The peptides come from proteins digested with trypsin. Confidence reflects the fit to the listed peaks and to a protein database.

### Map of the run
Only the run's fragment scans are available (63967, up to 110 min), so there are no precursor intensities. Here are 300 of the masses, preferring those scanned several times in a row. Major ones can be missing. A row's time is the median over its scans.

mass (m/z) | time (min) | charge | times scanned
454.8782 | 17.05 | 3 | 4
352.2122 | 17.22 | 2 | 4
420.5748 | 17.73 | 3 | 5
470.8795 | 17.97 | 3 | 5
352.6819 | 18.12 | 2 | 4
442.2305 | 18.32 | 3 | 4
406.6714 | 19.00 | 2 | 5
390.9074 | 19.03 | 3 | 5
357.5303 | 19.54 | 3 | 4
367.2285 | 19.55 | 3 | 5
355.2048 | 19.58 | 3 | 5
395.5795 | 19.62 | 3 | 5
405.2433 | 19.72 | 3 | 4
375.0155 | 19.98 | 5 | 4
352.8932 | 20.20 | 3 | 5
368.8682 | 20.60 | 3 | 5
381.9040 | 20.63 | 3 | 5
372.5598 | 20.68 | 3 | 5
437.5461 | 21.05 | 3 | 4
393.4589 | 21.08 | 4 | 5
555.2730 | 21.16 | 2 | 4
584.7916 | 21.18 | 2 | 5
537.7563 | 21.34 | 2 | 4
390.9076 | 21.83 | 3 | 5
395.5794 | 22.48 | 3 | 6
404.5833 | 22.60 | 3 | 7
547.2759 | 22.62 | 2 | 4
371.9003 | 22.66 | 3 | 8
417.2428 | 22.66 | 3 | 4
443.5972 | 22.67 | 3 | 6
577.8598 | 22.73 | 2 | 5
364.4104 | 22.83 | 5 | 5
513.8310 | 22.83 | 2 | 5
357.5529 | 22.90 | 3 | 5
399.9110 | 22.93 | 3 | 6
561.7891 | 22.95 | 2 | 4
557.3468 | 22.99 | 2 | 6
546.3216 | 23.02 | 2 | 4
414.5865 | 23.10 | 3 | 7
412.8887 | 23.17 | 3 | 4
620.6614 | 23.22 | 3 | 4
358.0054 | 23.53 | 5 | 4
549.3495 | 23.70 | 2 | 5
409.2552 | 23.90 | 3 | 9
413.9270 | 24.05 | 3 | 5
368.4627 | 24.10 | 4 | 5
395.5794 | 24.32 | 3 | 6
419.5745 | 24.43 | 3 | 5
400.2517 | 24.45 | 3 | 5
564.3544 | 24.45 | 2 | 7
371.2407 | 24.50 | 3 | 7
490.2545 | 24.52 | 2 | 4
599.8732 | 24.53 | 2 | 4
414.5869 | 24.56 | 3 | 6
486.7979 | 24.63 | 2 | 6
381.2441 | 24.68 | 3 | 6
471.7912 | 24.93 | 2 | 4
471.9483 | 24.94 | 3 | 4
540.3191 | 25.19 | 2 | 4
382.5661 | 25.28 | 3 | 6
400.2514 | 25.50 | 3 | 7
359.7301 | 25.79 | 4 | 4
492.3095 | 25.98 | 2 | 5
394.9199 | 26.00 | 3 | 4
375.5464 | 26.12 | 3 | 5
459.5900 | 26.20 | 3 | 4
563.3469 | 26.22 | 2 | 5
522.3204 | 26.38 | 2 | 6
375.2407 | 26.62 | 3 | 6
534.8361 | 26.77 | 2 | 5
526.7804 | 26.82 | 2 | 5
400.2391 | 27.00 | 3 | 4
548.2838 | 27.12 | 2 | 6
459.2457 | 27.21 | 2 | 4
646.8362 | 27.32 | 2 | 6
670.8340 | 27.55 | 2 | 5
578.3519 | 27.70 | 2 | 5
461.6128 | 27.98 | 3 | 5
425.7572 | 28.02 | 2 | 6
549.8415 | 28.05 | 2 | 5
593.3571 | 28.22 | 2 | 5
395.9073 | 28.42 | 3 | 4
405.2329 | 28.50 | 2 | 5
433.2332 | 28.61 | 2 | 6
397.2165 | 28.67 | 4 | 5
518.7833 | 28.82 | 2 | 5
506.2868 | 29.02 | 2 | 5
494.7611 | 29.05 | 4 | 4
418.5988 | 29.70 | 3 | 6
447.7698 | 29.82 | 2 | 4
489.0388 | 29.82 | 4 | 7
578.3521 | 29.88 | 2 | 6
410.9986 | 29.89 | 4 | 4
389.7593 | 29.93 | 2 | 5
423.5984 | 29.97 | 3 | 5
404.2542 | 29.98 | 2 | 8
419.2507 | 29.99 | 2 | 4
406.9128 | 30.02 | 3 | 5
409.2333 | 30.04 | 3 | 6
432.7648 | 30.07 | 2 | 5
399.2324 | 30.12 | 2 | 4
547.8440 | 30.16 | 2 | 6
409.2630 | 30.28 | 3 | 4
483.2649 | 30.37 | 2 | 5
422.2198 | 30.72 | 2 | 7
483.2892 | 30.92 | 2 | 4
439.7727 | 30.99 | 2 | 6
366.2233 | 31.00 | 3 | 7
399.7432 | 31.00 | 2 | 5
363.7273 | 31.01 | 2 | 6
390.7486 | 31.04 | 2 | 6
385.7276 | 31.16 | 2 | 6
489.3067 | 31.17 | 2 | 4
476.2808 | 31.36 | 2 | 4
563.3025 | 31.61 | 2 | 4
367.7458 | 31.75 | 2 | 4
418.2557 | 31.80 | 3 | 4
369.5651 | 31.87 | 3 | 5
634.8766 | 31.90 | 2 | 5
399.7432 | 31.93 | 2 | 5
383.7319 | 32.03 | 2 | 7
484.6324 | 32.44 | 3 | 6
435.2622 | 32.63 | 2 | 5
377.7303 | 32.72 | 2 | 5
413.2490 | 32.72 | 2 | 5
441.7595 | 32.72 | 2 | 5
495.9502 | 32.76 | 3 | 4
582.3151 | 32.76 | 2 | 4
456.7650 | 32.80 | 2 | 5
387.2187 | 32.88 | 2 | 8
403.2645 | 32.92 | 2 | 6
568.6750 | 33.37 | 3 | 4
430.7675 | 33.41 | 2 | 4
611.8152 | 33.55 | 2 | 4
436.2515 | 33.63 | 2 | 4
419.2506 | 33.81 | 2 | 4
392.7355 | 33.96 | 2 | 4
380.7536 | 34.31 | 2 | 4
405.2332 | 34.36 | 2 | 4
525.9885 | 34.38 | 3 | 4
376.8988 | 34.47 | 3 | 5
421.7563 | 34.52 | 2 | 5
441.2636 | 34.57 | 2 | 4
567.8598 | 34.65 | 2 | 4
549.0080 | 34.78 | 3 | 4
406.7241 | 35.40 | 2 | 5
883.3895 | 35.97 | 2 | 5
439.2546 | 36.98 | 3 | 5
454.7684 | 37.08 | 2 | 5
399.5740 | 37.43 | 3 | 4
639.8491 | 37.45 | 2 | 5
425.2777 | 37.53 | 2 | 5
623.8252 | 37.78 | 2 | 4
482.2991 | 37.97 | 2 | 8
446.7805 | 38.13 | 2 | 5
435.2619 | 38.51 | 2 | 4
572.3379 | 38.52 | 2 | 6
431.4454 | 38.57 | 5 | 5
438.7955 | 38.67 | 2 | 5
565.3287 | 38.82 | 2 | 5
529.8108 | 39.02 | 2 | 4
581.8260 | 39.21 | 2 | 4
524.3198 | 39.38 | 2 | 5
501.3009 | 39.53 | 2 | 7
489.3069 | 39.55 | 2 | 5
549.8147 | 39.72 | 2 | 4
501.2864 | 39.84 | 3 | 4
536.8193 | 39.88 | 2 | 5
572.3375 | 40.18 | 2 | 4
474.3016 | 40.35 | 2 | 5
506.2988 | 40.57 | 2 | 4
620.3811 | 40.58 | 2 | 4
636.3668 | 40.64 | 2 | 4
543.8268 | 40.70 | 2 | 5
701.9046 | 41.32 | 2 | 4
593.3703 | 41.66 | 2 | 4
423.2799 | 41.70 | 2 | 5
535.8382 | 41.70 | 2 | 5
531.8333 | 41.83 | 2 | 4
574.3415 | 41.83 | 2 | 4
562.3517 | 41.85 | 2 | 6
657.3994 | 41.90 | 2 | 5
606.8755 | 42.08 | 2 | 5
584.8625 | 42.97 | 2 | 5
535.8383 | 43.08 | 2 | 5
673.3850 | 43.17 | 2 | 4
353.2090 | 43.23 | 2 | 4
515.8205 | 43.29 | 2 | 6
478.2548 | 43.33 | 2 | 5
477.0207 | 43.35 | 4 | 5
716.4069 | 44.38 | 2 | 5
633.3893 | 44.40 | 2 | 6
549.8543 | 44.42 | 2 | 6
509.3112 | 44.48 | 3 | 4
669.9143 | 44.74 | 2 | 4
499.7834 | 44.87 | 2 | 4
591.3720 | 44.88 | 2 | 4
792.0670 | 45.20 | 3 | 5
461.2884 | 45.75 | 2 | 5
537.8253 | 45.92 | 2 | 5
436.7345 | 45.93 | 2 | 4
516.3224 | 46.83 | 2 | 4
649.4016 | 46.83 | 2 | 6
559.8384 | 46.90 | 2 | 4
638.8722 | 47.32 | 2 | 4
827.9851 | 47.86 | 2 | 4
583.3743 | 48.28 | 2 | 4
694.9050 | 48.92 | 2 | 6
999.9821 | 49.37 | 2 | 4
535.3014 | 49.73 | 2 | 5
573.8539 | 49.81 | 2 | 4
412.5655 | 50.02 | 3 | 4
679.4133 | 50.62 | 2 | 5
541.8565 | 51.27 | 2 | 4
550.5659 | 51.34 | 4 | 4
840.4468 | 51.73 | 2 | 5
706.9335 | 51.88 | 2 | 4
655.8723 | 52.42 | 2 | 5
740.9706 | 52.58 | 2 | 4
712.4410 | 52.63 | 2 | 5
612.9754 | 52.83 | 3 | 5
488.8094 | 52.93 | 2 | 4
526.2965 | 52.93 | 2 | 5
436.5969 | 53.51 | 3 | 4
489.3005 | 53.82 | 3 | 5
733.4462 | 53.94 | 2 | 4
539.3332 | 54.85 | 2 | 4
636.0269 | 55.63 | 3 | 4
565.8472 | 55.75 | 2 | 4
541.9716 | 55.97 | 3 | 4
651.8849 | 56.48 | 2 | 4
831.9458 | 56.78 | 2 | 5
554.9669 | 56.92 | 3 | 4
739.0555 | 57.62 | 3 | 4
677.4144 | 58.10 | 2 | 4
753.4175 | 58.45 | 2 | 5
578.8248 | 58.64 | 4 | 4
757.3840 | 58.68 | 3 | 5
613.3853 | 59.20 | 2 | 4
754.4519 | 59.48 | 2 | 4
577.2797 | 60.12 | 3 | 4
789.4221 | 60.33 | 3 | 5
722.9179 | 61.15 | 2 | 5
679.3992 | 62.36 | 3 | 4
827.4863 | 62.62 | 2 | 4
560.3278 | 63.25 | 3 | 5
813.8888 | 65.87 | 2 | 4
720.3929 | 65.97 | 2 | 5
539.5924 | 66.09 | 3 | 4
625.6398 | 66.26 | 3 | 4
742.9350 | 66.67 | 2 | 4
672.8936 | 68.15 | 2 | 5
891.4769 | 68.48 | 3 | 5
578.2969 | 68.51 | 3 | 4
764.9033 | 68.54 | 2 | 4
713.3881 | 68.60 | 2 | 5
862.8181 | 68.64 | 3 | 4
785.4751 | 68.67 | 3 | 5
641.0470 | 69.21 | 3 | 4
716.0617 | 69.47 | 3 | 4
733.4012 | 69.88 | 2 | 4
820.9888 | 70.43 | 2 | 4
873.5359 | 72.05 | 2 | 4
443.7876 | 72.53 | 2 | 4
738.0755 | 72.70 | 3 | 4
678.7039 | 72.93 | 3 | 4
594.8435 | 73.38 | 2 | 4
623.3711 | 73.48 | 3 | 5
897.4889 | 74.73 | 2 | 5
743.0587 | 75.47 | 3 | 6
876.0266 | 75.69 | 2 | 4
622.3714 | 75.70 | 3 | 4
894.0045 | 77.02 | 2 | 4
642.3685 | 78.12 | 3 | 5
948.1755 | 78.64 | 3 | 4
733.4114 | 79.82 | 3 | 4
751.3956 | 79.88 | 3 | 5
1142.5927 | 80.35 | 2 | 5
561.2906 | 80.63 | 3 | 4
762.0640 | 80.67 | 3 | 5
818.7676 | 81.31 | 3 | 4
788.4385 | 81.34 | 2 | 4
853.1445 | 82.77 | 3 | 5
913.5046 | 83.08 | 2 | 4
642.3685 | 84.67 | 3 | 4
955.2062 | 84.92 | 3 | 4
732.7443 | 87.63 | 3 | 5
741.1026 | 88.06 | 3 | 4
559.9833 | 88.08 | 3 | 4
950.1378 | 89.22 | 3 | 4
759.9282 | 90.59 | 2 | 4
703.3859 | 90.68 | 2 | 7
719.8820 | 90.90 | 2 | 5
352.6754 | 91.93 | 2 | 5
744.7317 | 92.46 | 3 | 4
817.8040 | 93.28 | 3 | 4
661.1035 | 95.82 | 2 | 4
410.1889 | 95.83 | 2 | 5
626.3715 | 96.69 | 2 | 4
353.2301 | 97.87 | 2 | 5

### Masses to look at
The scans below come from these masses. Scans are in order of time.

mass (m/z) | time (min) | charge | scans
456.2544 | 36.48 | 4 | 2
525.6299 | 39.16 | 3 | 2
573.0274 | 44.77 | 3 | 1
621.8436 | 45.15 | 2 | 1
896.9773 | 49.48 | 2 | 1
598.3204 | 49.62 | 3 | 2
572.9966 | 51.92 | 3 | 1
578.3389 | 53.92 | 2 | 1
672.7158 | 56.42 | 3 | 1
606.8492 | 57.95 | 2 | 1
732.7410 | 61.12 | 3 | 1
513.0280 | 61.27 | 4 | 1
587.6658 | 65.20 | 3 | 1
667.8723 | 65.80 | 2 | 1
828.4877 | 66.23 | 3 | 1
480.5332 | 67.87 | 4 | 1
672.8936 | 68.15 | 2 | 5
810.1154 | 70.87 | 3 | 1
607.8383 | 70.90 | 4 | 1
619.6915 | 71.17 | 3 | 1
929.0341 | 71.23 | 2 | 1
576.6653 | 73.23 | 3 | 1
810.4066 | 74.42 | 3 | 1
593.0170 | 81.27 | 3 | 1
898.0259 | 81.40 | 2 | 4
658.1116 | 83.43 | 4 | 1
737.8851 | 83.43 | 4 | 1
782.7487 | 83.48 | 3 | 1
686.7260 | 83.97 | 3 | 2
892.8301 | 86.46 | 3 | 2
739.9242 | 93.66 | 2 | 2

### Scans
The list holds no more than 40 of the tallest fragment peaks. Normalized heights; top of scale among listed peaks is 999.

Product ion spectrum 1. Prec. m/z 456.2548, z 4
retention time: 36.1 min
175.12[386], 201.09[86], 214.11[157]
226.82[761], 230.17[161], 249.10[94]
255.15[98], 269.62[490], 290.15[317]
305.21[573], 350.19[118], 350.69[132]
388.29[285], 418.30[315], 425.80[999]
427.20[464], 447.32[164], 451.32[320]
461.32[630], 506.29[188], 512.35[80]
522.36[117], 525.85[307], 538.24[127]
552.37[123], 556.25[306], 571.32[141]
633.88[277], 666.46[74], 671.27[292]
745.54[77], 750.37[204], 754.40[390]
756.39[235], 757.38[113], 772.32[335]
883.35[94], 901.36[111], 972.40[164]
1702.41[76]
Best candidate: [TMTpro]-LK[TMTpro]AETN[Deamidated]EHDR
Match probability: 99%
Matched peaks: 425.80 is b2++, 461.32 is b3++, 305.21 is intact tag, 269.62 is y4-H2O++, 427.20 is y3, 175.12 is y1, 772.32 is y6, 290.15 is y2, 418.30 is b1, 525.85 is b4++, 556.25 is y4, 671.27 is y5, 633.88 is b6++, 972.40 is y8, 214.11 is y3++, 538.24 is y4-H2O, 901.36 is y7, 883.35 is y7-H2O, 201.09 is internal AE

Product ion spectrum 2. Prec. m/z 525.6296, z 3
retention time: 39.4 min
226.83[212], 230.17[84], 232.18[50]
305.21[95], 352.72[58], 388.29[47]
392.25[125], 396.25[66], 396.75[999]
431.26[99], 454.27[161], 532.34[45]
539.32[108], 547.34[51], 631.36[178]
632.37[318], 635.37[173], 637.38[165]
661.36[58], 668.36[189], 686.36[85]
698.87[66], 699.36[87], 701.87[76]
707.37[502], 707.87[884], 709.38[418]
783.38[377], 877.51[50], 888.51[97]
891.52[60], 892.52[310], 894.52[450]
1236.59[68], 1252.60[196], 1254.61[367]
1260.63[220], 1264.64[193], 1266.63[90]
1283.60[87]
Best candidate: [TMTpro]-SFEN[Deamidated]ANK[TMTpro]R
Match probability: 95%
Matched peaks: 396.75 is y4++, 783.38 is b4, 668.36 is b3, 454.27 is y5++, 392.25 is b1, 539.32 is b2, 305.21 is intact tag, 352.72 is y3-NH3++

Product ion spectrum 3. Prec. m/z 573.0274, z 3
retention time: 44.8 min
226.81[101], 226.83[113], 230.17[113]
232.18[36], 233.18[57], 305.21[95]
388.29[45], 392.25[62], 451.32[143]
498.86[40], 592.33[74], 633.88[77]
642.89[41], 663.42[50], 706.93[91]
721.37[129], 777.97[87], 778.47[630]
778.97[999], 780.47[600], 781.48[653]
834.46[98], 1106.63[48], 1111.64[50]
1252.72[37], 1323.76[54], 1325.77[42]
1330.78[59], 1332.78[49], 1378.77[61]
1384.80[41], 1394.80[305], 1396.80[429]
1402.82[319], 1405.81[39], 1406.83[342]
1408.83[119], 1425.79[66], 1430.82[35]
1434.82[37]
Best candidate: [TMTpro]-SAEELK[TMTpro]K[TMTpro]
Match probability: 85%
Also possible: [TMTpro]-SAEEIK[TMTpro]K[TMTpro] (5%)
The sequence fits with Ile and with Leu.
Matched peaks for the first candidate: 451.32 is y1, 721.37 is b4, 834.46 is b5, 305.21 is intact tag, 633.88 is b6++, 592.33 is b3, 392.25 is b1, 663.42 is y6++, 498.86 is y3++

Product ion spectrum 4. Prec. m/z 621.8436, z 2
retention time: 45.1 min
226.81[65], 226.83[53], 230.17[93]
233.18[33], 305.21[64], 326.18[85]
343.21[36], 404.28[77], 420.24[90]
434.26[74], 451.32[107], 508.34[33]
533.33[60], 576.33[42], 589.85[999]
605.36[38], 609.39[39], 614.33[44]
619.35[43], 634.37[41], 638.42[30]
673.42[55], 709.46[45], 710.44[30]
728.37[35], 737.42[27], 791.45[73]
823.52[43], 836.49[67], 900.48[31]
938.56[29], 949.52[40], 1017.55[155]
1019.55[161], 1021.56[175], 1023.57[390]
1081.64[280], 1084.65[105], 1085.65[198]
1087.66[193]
Best candidate: [TMTpro]-M[Oxidation]ATLYPAR
Match probability: 90%
Matched peaks: 589.85 is p-CH4SO++, 326.18 is y3-NH3, 791.45 is y7, 836.49 is b5-CH4SO, 305.21 is intact tag, 673.42 is b4-CH4SO, 619.35 is y5, 343.21 is y3, 900.48 is b5, 737.42 is b4

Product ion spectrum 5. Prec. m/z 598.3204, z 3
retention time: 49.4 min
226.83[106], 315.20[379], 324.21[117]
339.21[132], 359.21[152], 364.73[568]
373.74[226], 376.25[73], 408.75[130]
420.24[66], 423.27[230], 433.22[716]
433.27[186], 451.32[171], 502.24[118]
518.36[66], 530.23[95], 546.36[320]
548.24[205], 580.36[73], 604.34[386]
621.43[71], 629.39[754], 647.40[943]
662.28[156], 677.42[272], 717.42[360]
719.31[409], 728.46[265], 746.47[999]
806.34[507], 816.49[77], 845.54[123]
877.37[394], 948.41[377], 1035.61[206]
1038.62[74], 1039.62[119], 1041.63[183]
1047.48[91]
Best candidate: [TMTpro]-AGITVVAASGNN[Deamidated]GSNR
Match probability: 98%
Matched peaks: 746.47 is b5, 647.40 is b4, 629.39 is b4-H2O, 433.22 is y4, 806.34 is y8, 719.31 is y7, 877.37 is y9, 948.41 is y10, 546.36 is b3, 728.46 is b5-H2O, 548.24 is y5, 433.27 is b2, 662.28 is y6, 845.54 is b6, 530.23 is y5-H2O, 1047.48 is y11, 376.25 is b1, 518.36 is a3

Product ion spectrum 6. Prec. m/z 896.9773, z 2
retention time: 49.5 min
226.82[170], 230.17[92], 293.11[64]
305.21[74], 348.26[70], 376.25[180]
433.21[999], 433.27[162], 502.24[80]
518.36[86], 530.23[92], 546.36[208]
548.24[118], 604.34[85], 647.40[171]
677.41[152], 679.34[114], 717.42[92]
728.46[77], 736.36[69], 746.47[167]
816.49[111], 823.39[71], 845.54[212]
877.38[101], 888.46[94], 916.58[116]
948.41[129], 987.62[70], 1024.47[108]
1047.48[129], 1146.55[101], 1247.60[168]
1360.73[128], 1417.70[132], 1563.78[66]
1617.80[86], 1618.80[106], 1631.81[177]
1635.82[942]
Same neutral mass as scan 5, at another charge and at about the same time. The peaks in common include scan 5's b4, b5, b6, y4, y5, y9, y10 and y11.
Best candidate: [TMTpro]-AGITVVAASGNN[Deamidated]GSNR
Match probability: 99%
Matched peaks: 433.21 is y4, 845.54 is b6, 546.36 is b3, 376.25 is b1, 647.40 is b4, 1247.60 is y13, 746.47 is b5, 433.27 is b2, 1417.70 is y15, 948.41 is y10, 1047.48 is y11, 1360.73 is b12, 548.24 is y5, 916.58 is b7, 1146.55 is y12, 877.38 is y9, 888.46 is p-NH3++, 530.23 is y5-H2O, 518.36 is a3, 728.46 is b5-H2O, 305.21 is intact tag, 987.62 is b8, 348.26 is a1

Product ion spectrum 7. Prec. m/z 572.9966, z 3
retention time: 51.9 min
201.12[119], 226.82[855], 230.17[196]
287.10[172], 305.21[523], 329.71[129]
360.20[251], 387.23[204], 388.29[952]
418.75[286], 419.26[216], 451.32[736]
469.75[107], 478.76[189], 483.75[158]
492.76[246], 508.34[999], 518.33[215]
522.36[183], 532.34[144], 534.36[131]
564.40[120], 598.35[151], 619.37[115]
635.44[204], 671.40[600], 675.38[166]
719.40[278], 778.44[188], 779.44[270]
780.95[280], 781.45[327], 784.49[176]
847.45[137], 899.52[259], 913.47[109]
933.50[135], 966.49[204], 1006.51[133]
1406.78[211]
Best candidate: DGNK[TMTpro]VDLYGK[TMTpro]
Match probability: 99%
Matched peaks: 508.34 is y2, 451.32 is y1, 671.40 is y3, 305.21 is intact tag, 719.40 is b4, 899.52 is y5, 360.20 is b4++, 784.49 is y4, 287.10 is b3, 933.50 is b6

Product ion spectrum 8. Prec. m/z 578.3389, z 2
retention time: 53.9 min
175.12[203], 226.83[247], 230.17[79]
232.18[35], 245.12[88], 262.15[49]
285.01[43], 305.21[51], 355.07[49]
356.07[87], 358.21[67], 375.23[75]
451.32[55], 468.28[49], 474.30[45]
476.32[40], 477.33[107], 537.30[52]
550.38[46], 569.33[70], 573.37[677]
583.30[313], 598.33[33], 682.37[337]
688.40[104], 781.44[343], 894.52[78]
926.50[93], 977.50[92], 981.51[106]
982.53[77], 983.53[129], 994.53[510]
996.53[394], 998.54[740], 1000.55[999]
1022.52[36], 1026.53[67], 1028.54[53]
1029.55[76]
Best candidate: [TMTpro]-YDVVISR
Match probability: 99%
Matched peaks: 573.37 is y5, 781.44 is b4, 682.37 is b3, 583.30 is b2, 175.12 is y1, 688.40 is y6, 245.12 is y2-NH3, 894.52 is b5, 375.23 is y3, 569.33 is p-H2O++, 358.21 is y3-NH3, 305.21 is intact tag, 468.28 is b1, 262.15 is y2, 474.30 is y4

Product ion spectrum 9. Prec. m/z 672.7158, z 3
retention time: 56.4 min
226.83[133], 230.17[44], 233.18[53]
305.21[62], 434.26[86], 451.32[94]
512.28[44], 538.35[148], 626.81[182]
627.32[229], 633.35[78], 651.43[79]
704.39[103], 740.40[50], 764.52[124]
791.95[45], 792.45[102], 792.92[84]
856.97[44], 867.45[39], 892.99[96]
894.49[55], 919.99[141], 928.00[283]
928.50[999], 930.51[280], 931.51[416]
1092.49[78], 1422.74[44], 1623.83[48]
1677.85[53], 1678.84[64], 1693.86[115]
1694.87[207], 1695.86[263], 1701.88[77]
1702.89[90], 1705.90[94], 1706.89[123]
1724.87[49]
Best candidate: [TMTpro]-EAQAYRNDLLSK[TMTpro]
Match probability: 99%
Matched peaks: 627.32 is b8++ isotope, 626.81 is b8++, 538.35 is y2, 764.52 is y4, 704.39 is b4, 451.32 is y1, 434.26 is b1, 651.43 is y3, 633.35 is b3, 305.21 is intact tag, 791.95 is y11++, 512.28 is b6++, 867.45 is b5

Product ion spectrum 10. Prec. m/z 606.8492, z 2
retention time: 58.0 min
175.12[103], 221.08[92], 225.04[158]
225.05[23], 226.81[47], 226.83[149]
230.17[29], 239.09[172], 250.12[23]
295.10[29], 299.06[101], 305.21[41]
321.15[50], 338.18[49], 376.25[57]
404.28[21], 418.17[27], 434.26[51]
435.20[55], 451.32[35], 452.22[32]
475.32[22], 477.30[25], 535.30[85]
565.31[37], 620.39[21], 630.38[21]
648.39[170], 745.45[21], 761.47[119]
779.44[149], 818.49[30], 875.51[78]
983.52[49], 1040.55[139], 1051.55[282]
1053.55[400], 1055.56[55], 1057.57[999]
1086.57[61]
Best candidate: [TMTpro]-ETLLNYR
Match probability: 99%
Matched peaks: 648.39 is b3, 779.44 is y6, 761.47 is b4, 175.12 is y1, 535.30 is b2, 875.51 is b5, 435.20 is y3-NH3, 434.26 is b1, 321.15 is y2-NH3, 338.18 is y2, 305.21 is intact tag, 565.31 is y4, 452.22 is y3, 620.39 is a3, 630.38 is b3-H2O

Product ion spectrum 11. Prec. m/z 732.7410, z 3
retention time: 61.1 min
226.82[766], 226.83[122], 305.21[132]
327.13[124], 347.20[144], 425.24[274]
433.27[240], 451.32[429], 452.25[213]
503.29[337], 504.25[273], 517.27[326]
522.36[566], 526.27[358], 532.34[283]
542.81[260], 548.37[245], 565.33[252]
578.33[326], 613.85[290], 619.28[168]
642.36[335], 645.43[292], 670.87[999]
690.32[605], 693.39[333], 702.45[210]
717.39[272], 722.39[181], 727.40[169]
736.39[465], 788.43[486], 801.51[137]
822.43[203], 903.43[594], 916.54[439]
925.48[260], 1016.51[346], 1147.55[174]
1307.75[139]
Best candidate: [TMTpro]-QVIGVDINQHAVDTINR
Match probability: 99%
Matched peaks: 788.43 is y7, 916.54 is b6, 503.29 is y4, 645.43 is b3, 532.34 is b2, 717.39 is y6, 925.48 is y8, 433.27 is b1, 702.45 is b4, 801.51 is b5, 305.21 is intact tag
Likely interfering peptide: [TMTpro]-M[Oxidation]IQEQTMLNVADNSGAR, charge 3, m/z 733.37; its peaks: 504.25 is y5, 565.33 is b2, 619.28 is y6, 690.32 is y7, 693.39 is b3, 822.43 is b4, 903.43 is y9, 1016.51 is y10, 1147.55 is y11

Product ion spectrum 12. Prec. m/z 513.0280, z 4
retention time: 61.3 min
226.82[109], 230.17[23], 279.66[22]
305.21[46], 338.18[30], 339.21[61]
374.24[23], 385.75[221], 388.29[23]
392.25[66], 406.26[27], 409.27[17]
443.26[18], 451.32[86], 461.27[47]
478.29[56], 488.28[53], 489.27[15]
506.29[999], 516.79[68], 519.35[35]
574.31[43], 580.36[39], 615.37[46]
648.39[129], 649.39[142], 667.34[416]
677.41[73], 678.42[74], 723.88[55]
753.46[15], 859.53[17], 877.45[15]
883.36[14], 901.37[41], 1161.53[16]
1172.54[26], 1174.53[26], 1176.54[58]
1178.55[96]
Best candidate: [TMTpro]-SNPLGEDFDYRK[TMTpro]
Match probability: 99%
Matched peaks: 506.29 is b2, 667.34 is y8++, 385.75 is y3++, 451.32 is y1, 516.79 is y5++, 392.25 is b1, 478.29 is a2, 723.88 is y9++, 488.28 is b2-H2O, 305.21 is intact tag, 574.31 is y6++, 443.26 is y4++, 489.27 is b2-NH3, 753.46 is y3-NH3

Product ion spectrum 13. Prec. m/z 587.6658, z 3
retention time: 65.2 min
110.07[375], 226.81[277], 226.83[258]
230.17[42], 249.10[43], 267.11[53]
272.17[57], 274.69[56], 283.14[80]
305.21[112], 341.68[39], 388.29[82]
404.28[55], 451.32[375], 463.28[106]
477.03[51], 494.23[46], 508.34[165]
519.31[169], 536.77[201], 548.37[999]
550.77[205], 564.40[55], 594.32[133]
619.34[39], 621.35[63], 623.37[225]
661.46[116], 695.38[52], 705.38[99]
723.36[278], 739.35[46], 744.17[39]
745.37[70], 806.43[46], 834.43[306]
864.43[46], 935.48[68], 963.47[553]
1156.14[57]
Best candidate: [TMTpro]-VDWEEHLPK[TMTpro]
Match probability: 99%
Matched peaks: 548.37 is y2, 963.47 is b5, 110.07 is H immonium, 451.32 is y1, 834.43 is b4, 550.77 is b6++, 519.31 is b2, 661.46 is y3, 305.21 is intact tag, 705.38 is b3, 935.48 is a5, 274.69 is y2++, 404.28 is b1, 267.11 is internal EH, 806.43 is a4, 249.10 is internal EH-H2O

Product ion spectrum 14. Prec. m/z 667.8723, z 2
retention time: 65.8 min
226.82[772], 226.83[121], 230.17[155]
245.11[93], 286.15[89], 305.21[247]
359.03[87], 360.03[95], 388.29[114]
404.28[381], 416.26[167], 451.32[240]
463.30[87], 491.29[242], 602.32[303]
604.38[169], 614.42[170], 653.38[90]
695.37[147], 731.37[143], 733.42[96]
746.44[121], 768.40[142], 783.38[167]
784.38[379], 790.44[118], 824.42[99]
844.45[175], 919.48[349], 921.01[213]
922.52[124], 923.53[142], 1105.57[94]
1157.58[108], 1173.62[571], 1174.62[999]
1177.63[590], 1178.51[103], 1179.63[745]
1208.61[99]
Best candidate: [TMTpro]-WLEGEIQR
Match probability: 99%
Matched peaks: 919.48 is b5, 602.32 is y5, 305.21 is intact tag, 491.29 is b1, 844.45 is y7, 604.38 is b2, 416.26 is y3, 731.37 is y6, 790.44 is b4, 733.42 is b3, 286.15 is y2-NH3, 463.30 is a1

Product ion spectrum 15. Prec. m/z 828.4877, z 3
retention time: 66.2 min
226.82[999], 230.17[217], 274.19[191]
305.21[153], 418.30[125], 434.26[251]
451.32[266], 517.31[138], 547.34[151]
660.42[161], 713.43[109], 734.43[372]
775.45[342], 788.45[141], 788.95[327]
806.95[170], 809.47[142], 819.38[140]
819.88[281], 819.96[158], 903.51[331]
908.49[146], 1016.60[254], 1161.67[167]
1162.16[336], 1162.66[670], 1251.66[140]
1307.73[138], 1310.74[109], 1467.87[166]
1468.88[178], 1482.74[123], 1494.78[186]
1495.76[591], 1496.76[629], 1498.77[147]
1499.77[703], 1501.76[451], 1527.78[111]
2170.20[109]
Best candidate: [TMTpro]-EILDQLPEK[TMTpro]QETK[TMTpro]
Match probability: 99%
Matched peaks: 734.43 is y7++, 775.45 is b4, 903.51 is b5, 451.32 is y1, 1016.60 is b6, 434.26 is b1, 1468.88 is y7 isotope, 1467.87 is y7, 660.42 is b3, 305.21 is intact tag, 547.34 is b2, 809.47 is y4

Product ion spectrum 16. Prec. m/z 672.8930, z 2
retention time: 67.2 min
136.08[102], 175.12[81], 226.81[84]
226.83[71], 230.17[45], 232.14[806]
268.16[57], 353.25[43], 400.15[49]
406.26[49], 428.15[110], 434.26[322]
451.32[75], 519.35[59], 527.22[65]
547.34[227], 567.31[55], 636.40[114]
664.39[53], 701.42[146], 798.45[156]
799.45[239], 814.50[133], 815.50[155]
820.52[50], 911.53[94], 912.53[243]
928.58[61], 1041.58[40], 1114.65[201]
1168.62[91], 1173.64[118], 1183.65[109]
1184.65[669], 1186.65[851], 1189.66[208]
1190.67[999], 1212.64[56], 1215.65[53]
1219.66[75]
Best candidate: [TMTpro]-ELPGLIADGR
Match probability: 99%
Matched peaks: 232.14 is y2, 434.26 is b1, 547.34 is b2, 798.45 is y8, 701.42 is b4, 814.50 is b5, 911.53 is y9, 175.12 is y1, 519.35 is a2, 268.16 is internal LPG, 567.31 is internal PGLIAD, 406.26 is a1

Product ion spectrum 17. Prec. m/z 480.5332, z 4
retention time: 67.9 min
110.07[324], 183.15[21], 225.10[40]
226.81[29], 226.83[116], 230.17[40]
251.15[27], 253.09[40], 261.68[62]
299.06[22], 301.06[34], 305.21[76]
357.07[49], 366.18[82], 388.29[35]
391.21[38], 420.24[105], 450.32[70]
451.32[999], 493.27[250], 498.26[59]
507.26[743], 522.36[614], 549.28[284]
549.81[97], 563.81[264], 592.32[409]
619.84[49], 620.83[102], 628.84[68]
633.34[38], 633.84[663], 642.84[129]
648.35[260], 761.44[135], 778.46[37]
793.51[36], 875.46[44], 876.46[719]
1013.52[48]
Best candidate: [TMTpro]-DEVIDHLGTIAK[TMTpro]
Match probability: 99%
Matched peaks: 451.32 is y1, 507.26 is b6++, 876.46 is b5, 633.84 is b9-H2O++, 522.36 is y2, 592.32 is b8++, 110.07 is H immonium, 549.28 is b2, 563.81 is b7++, 648.35 is b3, 761.44 is b4, 642.84 is b9++, 420.24 is b1, 366.18 is internal IDH, 305.21 is intact tag, 261.68 is y2++, 498.26 is b6-H2O++, 1013.52 is b6, 225.10 is internal DH-CO, 253.09 is internal DH, 793.51 is y5, 251.15 is internal HL

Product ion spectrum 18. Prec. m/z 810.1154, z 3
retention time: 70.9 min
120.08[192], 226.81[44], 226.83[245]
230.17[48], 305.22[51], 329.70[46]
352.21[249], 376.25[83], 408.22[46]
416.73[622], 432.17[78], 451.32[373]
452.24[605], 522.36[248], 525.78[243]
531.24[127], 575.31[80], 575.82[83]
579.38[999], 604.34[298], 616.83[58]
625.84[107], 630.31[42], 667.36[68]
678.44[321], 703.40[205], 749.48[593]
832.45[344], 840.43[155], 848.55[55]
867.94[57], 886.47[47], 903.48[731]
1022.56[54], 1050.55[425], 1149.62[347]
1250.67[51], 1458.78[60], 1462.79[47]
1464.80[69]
Best candidate: [TMTpro]-AGGNVEAFVTTDNVAVGAK[TMTpro]
Match probability: 99%
Matched peaks: 579.38 is y3, 903.48 is b7, 749.48 is y5, 1050.55 is b8, 451.32 is y1, 1149.62 is b9, 832.45 is b6, 678.44 is y4, 604.34 is b4, 522.36 is y2, 703.40 is b5, 120.08 is F immonium, 376.25 is b1, 432.17 is internal TTDN, 848.55 is y6, 1022.56 is a8, 305.22 is intact tag, 1250.67 is b10

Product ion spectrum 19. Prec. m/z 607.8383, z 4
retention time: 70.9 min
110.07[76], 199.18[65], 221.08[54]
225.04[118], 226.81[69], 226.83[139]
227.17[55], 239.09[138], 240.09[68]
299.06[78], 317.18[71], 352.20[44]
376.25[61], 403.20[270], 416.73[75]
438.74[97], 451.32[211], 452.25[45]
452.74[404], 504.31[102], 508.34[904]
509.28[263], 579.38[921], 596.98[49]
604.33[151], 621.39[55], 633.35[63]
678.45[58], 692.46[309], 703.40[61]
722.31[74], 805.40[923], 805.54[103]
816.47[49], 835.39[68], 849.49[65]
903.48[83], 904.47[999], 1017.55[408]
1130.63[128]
Same neutral mass as scan 18, in a different charge state and at about the same time. The peaks in common include scan 18's b1, b4, b5, b7, y1, y3 and y4.
Best candidate: [TMTpro]-AGGNVEAFVTTDNVAVGAK[TMTpro]
Match probability: 85%
Matched peaks: 579.38 is y3, 451.32 is y1, 604.33 is b4, 903.48 is b7, 703.40 is b5, 376.25 is b1, 678.45 is y4
Likely interfering peptide: [TMTpro]-AQEGDVILIAGK[TMTpro], charge 3, m/z 608.04; its peaks: 504.31 is b2, 508.34 is y2, 633.35 is b3, 692.46 is y4, 805.40 is b5, 904.47 is b6, 1017.55 is b7, 1130.63 is b8

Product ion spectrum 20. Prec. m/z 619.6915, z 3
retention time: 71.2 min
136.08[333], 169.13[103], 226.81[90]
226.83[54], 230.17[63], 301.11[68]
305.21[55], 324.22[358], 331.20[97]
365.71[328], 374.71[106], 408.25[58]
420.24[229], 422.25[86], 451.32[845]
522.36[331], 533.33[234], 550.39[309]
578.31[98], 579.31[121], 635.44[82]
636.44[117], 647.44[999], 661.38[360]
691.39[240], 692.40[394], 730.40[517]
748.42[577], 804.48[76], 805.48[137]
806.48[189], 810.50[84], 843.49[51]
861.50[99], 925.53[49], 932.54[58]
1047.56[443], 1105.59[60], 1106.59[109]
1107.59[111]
Best candidate: [TMTpro]-DLQSIADYPVK[TMTpro]
Match probability: 99%
Matched peaks: 647.44 is y3, 451.32 is y1, 748.42 is b4, 730.40 is b4-H2O, 1047.56 is b7, 661.38 is b3, 324.22 is y3++, 136.08 is Y immonium, 550.39 is y2, 533.33 is b2, 420.24 is b1, 861.50 is b5, 810.50 is y4, 932.54 is b6, 305.21 is intact tag, 843.49 is b5-H2O, 925.53 is y5

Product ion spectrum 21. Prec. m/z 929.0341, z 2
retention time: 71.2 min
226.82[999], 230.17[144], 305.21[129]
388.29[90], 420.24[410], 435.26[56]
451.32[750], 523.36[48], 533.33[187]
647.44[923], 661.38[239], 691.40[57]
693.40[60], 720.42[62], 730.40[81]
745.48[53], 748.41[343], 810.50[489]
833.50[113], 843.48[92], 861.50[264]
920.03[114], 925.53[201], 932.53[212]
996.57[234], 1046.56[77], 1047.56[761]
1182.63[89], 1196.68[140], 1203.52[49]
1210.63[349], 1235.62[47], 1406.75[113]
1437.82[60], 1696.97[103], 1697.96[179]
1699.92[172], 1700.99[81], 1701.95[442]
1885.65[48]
The same neutral mass as scan 20, in a different charge state and at about the same time. Recurring here: that scan's b4, b5, b6, b7, y1, y3, y4 and y5.
Best candidate: [TMTpro]-DLQSIADYPVK[TMTpro]
Match probability: 99%
Matched peaks: 647.44 is y3, 1047.56 is b7, 451.32 is y1, 810.50 is y4, 420.24 is b1, 1210.63 is b8, 748.41 is b4, 861.50 is b5, 661.38 is b3, 996.57 is y6, 932.53 is b6, 925.53 is y5, 533.33 is b2, 1196.68 is y8, 305.21 is intact tag, 920.03 is p-H2O++, 1406.75 is b10, 833.50 is a5, 843.48 is b5-H2O, 1182.63 is a8, 730.40 is b4-H2O, 720.42 is a4, 1437.82 is y10

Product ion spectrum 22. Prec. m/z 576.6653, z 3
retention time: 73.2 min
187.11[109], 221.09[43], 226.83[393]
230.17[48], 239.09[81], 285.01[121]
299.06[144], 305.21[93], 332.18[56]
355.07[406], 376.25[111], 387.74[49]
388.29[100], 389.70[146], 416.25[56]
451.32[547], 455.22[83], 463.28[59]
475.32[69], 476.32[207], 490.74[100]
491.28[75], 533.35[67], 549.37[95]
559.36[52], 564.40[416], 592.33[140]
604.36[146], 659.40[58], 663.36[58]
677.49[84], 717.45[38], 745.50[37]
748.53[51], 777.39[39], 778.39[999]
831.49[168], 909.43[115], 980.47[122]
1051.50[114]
Best candidate: [TMTpro]-ASQ[Deamidated]ADMAALIK[TMTpro]
Match probability: 99%
Matched peaks: 778.39 is b5, 451.32 is y1, 564.40 is y2, 592.33 is b3, 980.47 is b7, 909.43 is b6, 1051.50 is b8, 376.25 is b1, 305.21 is intact tag, 677.49 is y3, 463.28 is b2, 663.36 is b4, 748.53 is y4

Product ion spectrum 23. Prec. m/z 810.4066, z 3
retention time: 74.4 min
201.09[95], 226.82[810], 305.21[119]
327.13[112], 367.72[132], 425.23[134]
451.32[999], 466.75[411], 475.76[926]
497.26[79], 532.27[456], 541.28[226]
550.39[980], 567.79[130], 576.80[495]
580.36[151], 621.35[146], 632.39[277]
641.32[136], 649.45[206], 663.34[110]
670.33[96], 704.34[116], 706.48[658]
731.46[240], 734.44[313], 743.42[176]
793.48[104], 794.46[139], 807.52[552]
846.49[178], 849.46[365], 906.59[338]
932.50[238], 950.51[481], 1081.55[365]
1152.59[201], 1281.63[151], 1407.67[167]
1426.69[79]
Best candidate: unassigned
Some peaks fit a peptide that may have been co-isolated: [TMTpro]-SQTLDTMAEGSVVTGVVK[TMTpro], charge 3, m/z 810.78; its peaks: 451.32 is y1, 550.39 is y2, 621.35 is b3, 649.45 is y3, 706.48 is y4, 734.44 is b4, 807.52 is y5, 849.46 is b5, 906.59 is y6, 950.51 is b6, 1081.55 is b7, 1152.59 is b8, 1281.63 is b9

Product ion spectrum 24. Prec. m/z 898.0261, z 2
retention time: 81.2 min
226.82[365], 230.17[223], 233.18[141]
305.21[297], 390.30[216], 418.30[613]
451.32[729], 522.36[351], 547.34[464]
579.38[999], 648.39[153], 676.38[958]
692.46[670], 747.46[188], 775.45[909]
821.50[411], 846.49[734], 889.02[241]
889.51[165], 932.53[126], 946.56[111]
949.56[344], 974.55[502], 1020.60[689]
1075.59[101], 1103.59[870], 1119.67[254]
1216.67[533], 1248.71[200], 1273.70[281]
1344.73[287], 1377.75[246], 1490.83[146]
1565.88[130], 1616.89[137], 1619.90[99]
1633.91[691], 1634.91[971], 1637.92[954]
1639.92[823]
Best candidate: [TMTpro]-LEEVAQELGAK[TMTpro]
Match probability: 99%
Matched peaks: 579.38 is y3, 676.38 is b3, 775.45 is b4, 1103.59 is b7, 846.49 is b5, 451.32 is y1, 1020.60 is y7, 692.46 is y4, 418.30 is b1, 1216.67 is b8, 974.55 is b6, 547.34 is b2, 821.50 is y5, 522.36 is y2, 949.56 is y6, 305.21 is intact tag, 1344.73 is b10, 1273.70 is b9, 1119.67 is y8, 1377.75 is y10, 889.02 is p-H2O++, 390.30 is a1, 1248.71 is y9, 747.46 is a4, 889.51 is p-NH3++, 648.39 is a3, 932.53 is y6-NH3, 946.56 is a6, 1075.59 is a7

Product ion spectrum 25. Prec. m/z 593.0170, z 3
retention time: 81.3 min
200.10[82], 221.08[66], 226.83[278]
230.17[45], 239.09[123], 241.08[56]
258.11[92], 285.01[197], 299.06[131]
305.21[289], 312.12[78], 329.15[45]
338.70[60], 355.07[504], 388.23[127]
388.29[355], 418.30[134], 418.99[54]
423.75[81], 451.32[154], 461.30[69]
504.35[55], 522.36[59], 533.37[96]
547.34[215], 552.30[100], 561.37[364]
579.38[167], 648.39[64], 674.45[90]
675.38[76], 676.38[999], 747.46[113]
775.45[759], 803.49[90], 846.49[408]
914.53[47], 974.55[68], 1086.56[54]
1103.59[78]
Best candidate: no confident match

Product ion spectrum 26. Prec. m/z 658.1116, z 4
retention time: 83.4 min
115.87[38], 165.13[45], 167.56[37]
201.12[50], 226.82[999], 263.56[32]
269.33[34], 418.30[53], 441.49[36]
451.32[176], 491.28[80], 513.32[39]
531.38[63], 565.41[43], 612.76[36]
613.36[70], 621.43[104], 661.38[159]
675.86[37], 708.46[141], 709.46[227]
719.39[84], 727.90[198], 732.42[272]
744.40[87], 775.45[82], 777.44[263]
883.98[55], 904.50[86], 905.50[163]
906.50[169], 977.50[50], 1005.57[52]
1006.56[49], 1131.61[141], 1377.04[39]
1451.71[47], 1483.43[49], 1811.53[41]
Best candidate: [TMTpro]-ADVAAMNVVNDAEYAALRK[TMTpro]
Match probability: 99%
Matched peaks: 732.42 is b5, 777.44 is y11++, 727.90 is y10++, 451.32 is y1, 661.38 is b4, 719.39 is y10-NH3++, 491.28 is b2, 613.36 is y8++, 883.98 is y13++, 977.50 is b7, 513.32 is y6++

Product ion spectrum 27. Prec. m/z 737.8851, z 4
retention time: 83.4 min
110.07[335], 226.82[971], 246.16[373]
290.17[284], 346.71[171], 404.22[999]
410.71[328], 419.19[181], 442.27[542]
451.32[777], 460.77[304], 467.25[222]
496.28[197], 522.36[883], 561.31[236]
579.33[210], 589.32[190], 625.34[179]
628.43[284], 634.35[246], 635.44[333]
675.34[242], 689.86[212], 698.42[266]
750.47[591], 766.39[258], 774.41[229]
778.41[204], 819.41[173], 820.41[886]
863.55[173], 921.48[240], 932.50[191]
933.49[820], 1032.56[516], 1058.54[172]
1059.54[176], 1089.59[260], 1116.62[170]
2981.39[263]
Best candidate: [TMTpro]-HHLDLAEGAEATVIEHFVSLNDAR
Match probability: 99%
Matched peaks: 404.22 is b4++, 442.27 is b1, 246.16 is y2, 110.07 is H immonium, 460.77 is b5++, 290.17 is b2++, 766.39 is b12-H2O++, 675.34 is y6, 921.48 is y8, 774.41 is y7, 467.25 is y12+++, 579.33 is b2, 496.28 is b6++, 589.32 is b8++, 1059.54 is y9 isotope, 1058.54 is y9, 346.71 is b3++

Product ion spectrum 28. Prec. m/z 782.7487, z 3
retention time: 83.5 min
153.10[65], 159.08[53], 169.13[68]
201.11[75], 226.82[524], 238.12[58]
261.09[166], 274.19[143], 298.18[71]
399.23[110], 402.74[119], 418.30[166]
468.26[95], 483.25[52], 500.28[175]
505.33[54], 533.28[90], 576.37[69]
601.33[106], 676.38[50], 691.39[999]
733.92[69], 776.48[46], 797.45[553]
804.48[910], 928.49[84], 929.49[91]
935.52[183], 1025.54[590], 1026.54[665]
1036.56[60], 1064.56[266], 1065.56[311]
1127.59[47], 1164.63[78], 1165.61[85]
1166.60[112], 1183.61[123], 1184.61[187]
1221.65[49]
Best candidate: [TMTpro]-ISADIMEVGTPMPVTPEVR
Match probability: 99%
Matched peaks: 691.39 is b4, 804.48 is b5, 1026.54 is y9 isotope, 1025.54 is y9, 797.45 is y7, 1065.56 is b7 isotope, 1064.56 is b7, 935.52 is b6, 500.28 is y4, 261.09 is internal ME, 418.30 is b1, 274.19 is y2, 1183.61 is y11, 399.23 is y7++, 601.33 is y5, 929.49 is y8 isotope, 1165.61 is y11-H2O, 928.49 is y8, 298.18 is internal PVT, 576.37 is b3, 1036.56 is a7, 505.33 is b2, 159.08 is internal SA, 483.25 is y4-NH3, 776.48 is a5

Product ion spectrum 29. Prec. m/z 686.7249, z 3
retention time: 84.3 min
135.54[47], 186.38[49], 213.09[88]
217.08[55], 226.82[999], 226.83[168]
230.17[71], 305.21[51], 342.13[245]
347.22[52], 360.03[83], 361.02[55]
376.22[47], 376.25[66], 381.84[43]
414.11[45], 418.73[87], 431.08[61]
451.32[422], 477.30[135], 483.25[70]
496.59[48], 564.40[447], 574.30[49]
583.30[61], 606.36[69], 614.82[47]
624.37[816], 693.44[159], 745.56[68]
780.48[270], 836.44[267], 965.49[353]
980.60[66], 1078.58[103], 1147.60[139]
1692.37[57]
Best candidate: [TMTpro]-ATFPN[Deamidated]ELSLSELK[TMTpro]
Match probability: 95%
Matched peaks: 624.37 is b3, 564.40 is y2, 451.32 is y1, 965.49 is b6, 780.48 is y4, 836.44 is b5, 342.13 is internal PN[Deamidated]E, 693.44 is y3, 1147.60 is b8-H2O, 477.30 is b2, 1078.58 is b7, 213.09 is internal PN[Deamidated], 606.36 is b3-H2O, 980.60 is y6, 376.25 is b1, 217.08 is internal SE, 347.22 is y3++, 305.21 is intact tag

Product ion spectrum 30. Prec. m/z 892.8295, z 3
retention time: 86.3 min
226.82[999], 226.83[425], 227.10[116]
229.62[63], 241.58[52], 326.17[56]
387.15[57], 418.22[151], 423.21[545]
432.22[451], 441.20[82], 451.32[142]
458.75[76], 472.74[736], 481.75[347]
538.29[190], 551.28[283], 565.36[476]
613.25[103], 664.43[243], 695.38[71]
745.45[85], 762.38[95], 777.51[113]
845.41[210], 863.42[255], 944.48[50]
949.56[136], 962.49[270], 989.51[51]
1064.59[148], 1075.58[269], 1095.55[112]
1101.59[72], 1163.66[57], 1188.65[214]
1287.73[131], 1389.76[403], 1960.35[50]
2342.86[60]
Best candidate: [TMTpro]-MDPNTVLIVPEVN[Deamidated]GDLVNK[TMTpro]
Match probability: 99%
Matched peaks: 565.36 is y2, 1389.76 is y10, 551.28 is b2, 962.49 is b6, 1075.58 is b7, 863.42 is b5, 664.43 is y3, 1188.65 is b8, 845.41 is b5-H2O, 1064.59 is y7, 451.32 is y1, 949.56 is y6, 1287.73 is b9, 227.10 is internal PE, 777.51 is y4, 613.25 is internal PEVN[Deamidated]GD, 762.38 is b4, 441.20 is internal PEVN[Deamidated], 695.38 is y10++, 1163.66 is y8, 326.17 is internal VPE, 944.48 is b6-H2O

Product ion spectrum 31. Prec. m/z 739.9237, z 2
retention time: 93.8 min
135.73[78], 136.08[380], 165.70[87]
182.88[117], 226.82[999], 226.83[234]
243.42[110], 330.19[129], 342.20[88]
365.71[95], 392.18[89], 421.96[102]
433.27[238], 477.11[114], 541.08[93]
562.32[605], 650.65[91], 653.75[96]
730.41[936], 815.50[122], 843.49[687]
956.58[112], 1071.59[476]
Best candidate: [TMTpro]-QEPALIDYLI
Match probability: 99%
Matched peaks: 730.41 is b4, 843.49 is b5, 562.32 is b2, 1071.59 is b7, 136.08 is Y immonium, 433.27 is b1, 815.50 is a5, 956.58 is b6, 392.18 is internal IDY, 342.20 is internal LID

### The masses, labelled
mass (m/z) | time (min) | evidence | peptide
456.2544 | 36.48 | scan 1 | [TMTpro]-LK[TMTpro]AETN[Deamidated]EHDR
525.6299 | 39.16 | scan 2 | [TMTpro]-SFEN[Deamidated]ANK[TMTpro]R
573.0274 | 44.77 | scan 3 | [TMTpro]-SAEELK[TMTpro]K[TMTpro]
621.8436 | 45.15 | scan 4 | [TMTpro]-M[Oxidation]ATLYPAR
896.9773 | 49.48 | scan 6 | [TMTpro]-AGITVVAASGNN[Deamidated]GSNR
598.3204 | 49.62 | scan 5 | [TMTpro]-AGITVVAASGNN[Deamidated]GSNR
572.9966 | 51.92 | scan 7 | DGNK[TMTpro]VDLYGK[TMTpro]
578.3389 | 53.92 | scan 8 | [TMTpro]-YDVVISR
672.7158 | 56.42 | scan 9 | [TMTpro]-EAQAYRNDLLSK[TMTpro]
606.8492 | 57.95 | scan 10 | [TMTpro]-ETLLNYR
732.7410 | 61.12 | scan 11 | [TMTpro]-QVIGVDINQHAVDTINR
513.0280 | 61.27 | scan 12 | [TMTpro]-SNPLGEDFDYRK[TMTpro]
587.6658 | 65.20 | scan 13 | [TMTpro]-VDWEEHLPK[TMTpro]
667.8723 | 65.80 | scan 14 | [TMTpro]-WLEGEIQR
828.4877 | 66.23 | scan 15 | [TMTpro]-EILDQLPEK[TMTpro]QETK[TMTpro]
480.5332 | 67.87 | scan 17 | [TMTpro]-DEVIDHLGTIAK[TMTpro]
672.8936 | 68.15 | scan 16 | [TMTpro]-ELPGLIADGR
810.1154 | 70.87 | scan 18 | [TMTpro]-AGGNVEAFVTTDNVAVGAK[TMTpro]
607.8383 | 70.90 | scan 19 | [TMTpro]-AGGNVEAFVTTDNVAVGAK[TMTpro]
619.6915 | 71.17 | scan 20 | [TMTpro]-DLQSIADYPVK[TMTpro]
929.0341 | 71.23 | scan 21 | [TMTpro]-DLQSIADYPVK[TMTpro]
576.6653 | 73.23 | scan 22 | [TMTpro]-ASQ[Deamidated]ADMAALIK[TMTpro]
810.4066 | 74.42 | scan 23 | not assigned
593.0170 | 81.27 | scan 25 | not assigned
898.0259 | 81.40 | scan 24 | [TMTpro]-LEEVAQELGAK[TMTpro]
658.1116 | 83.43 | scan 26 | [TMTpro]-ADVAAMNVVNDAEYAALRK[TMTpro]
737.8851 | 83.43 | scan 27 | [TMTpro]-HHLDLAEGAEATVIEHFVSLNDAR
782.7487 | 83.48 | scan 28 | [TMTpro]-ISADIMEVGTPMPVTPEVR
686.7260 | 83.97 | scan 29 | [TMTpro]-ATFPN[Deamidated]ELSLSELK[TMTpro]
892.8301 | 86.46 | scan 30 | [TMTpro]-MDPNTVLIVPEVN[Deamidated]GDLVNK[TMTpro]
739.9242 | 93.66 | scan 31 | [TMTpro]-QEPALIDYLI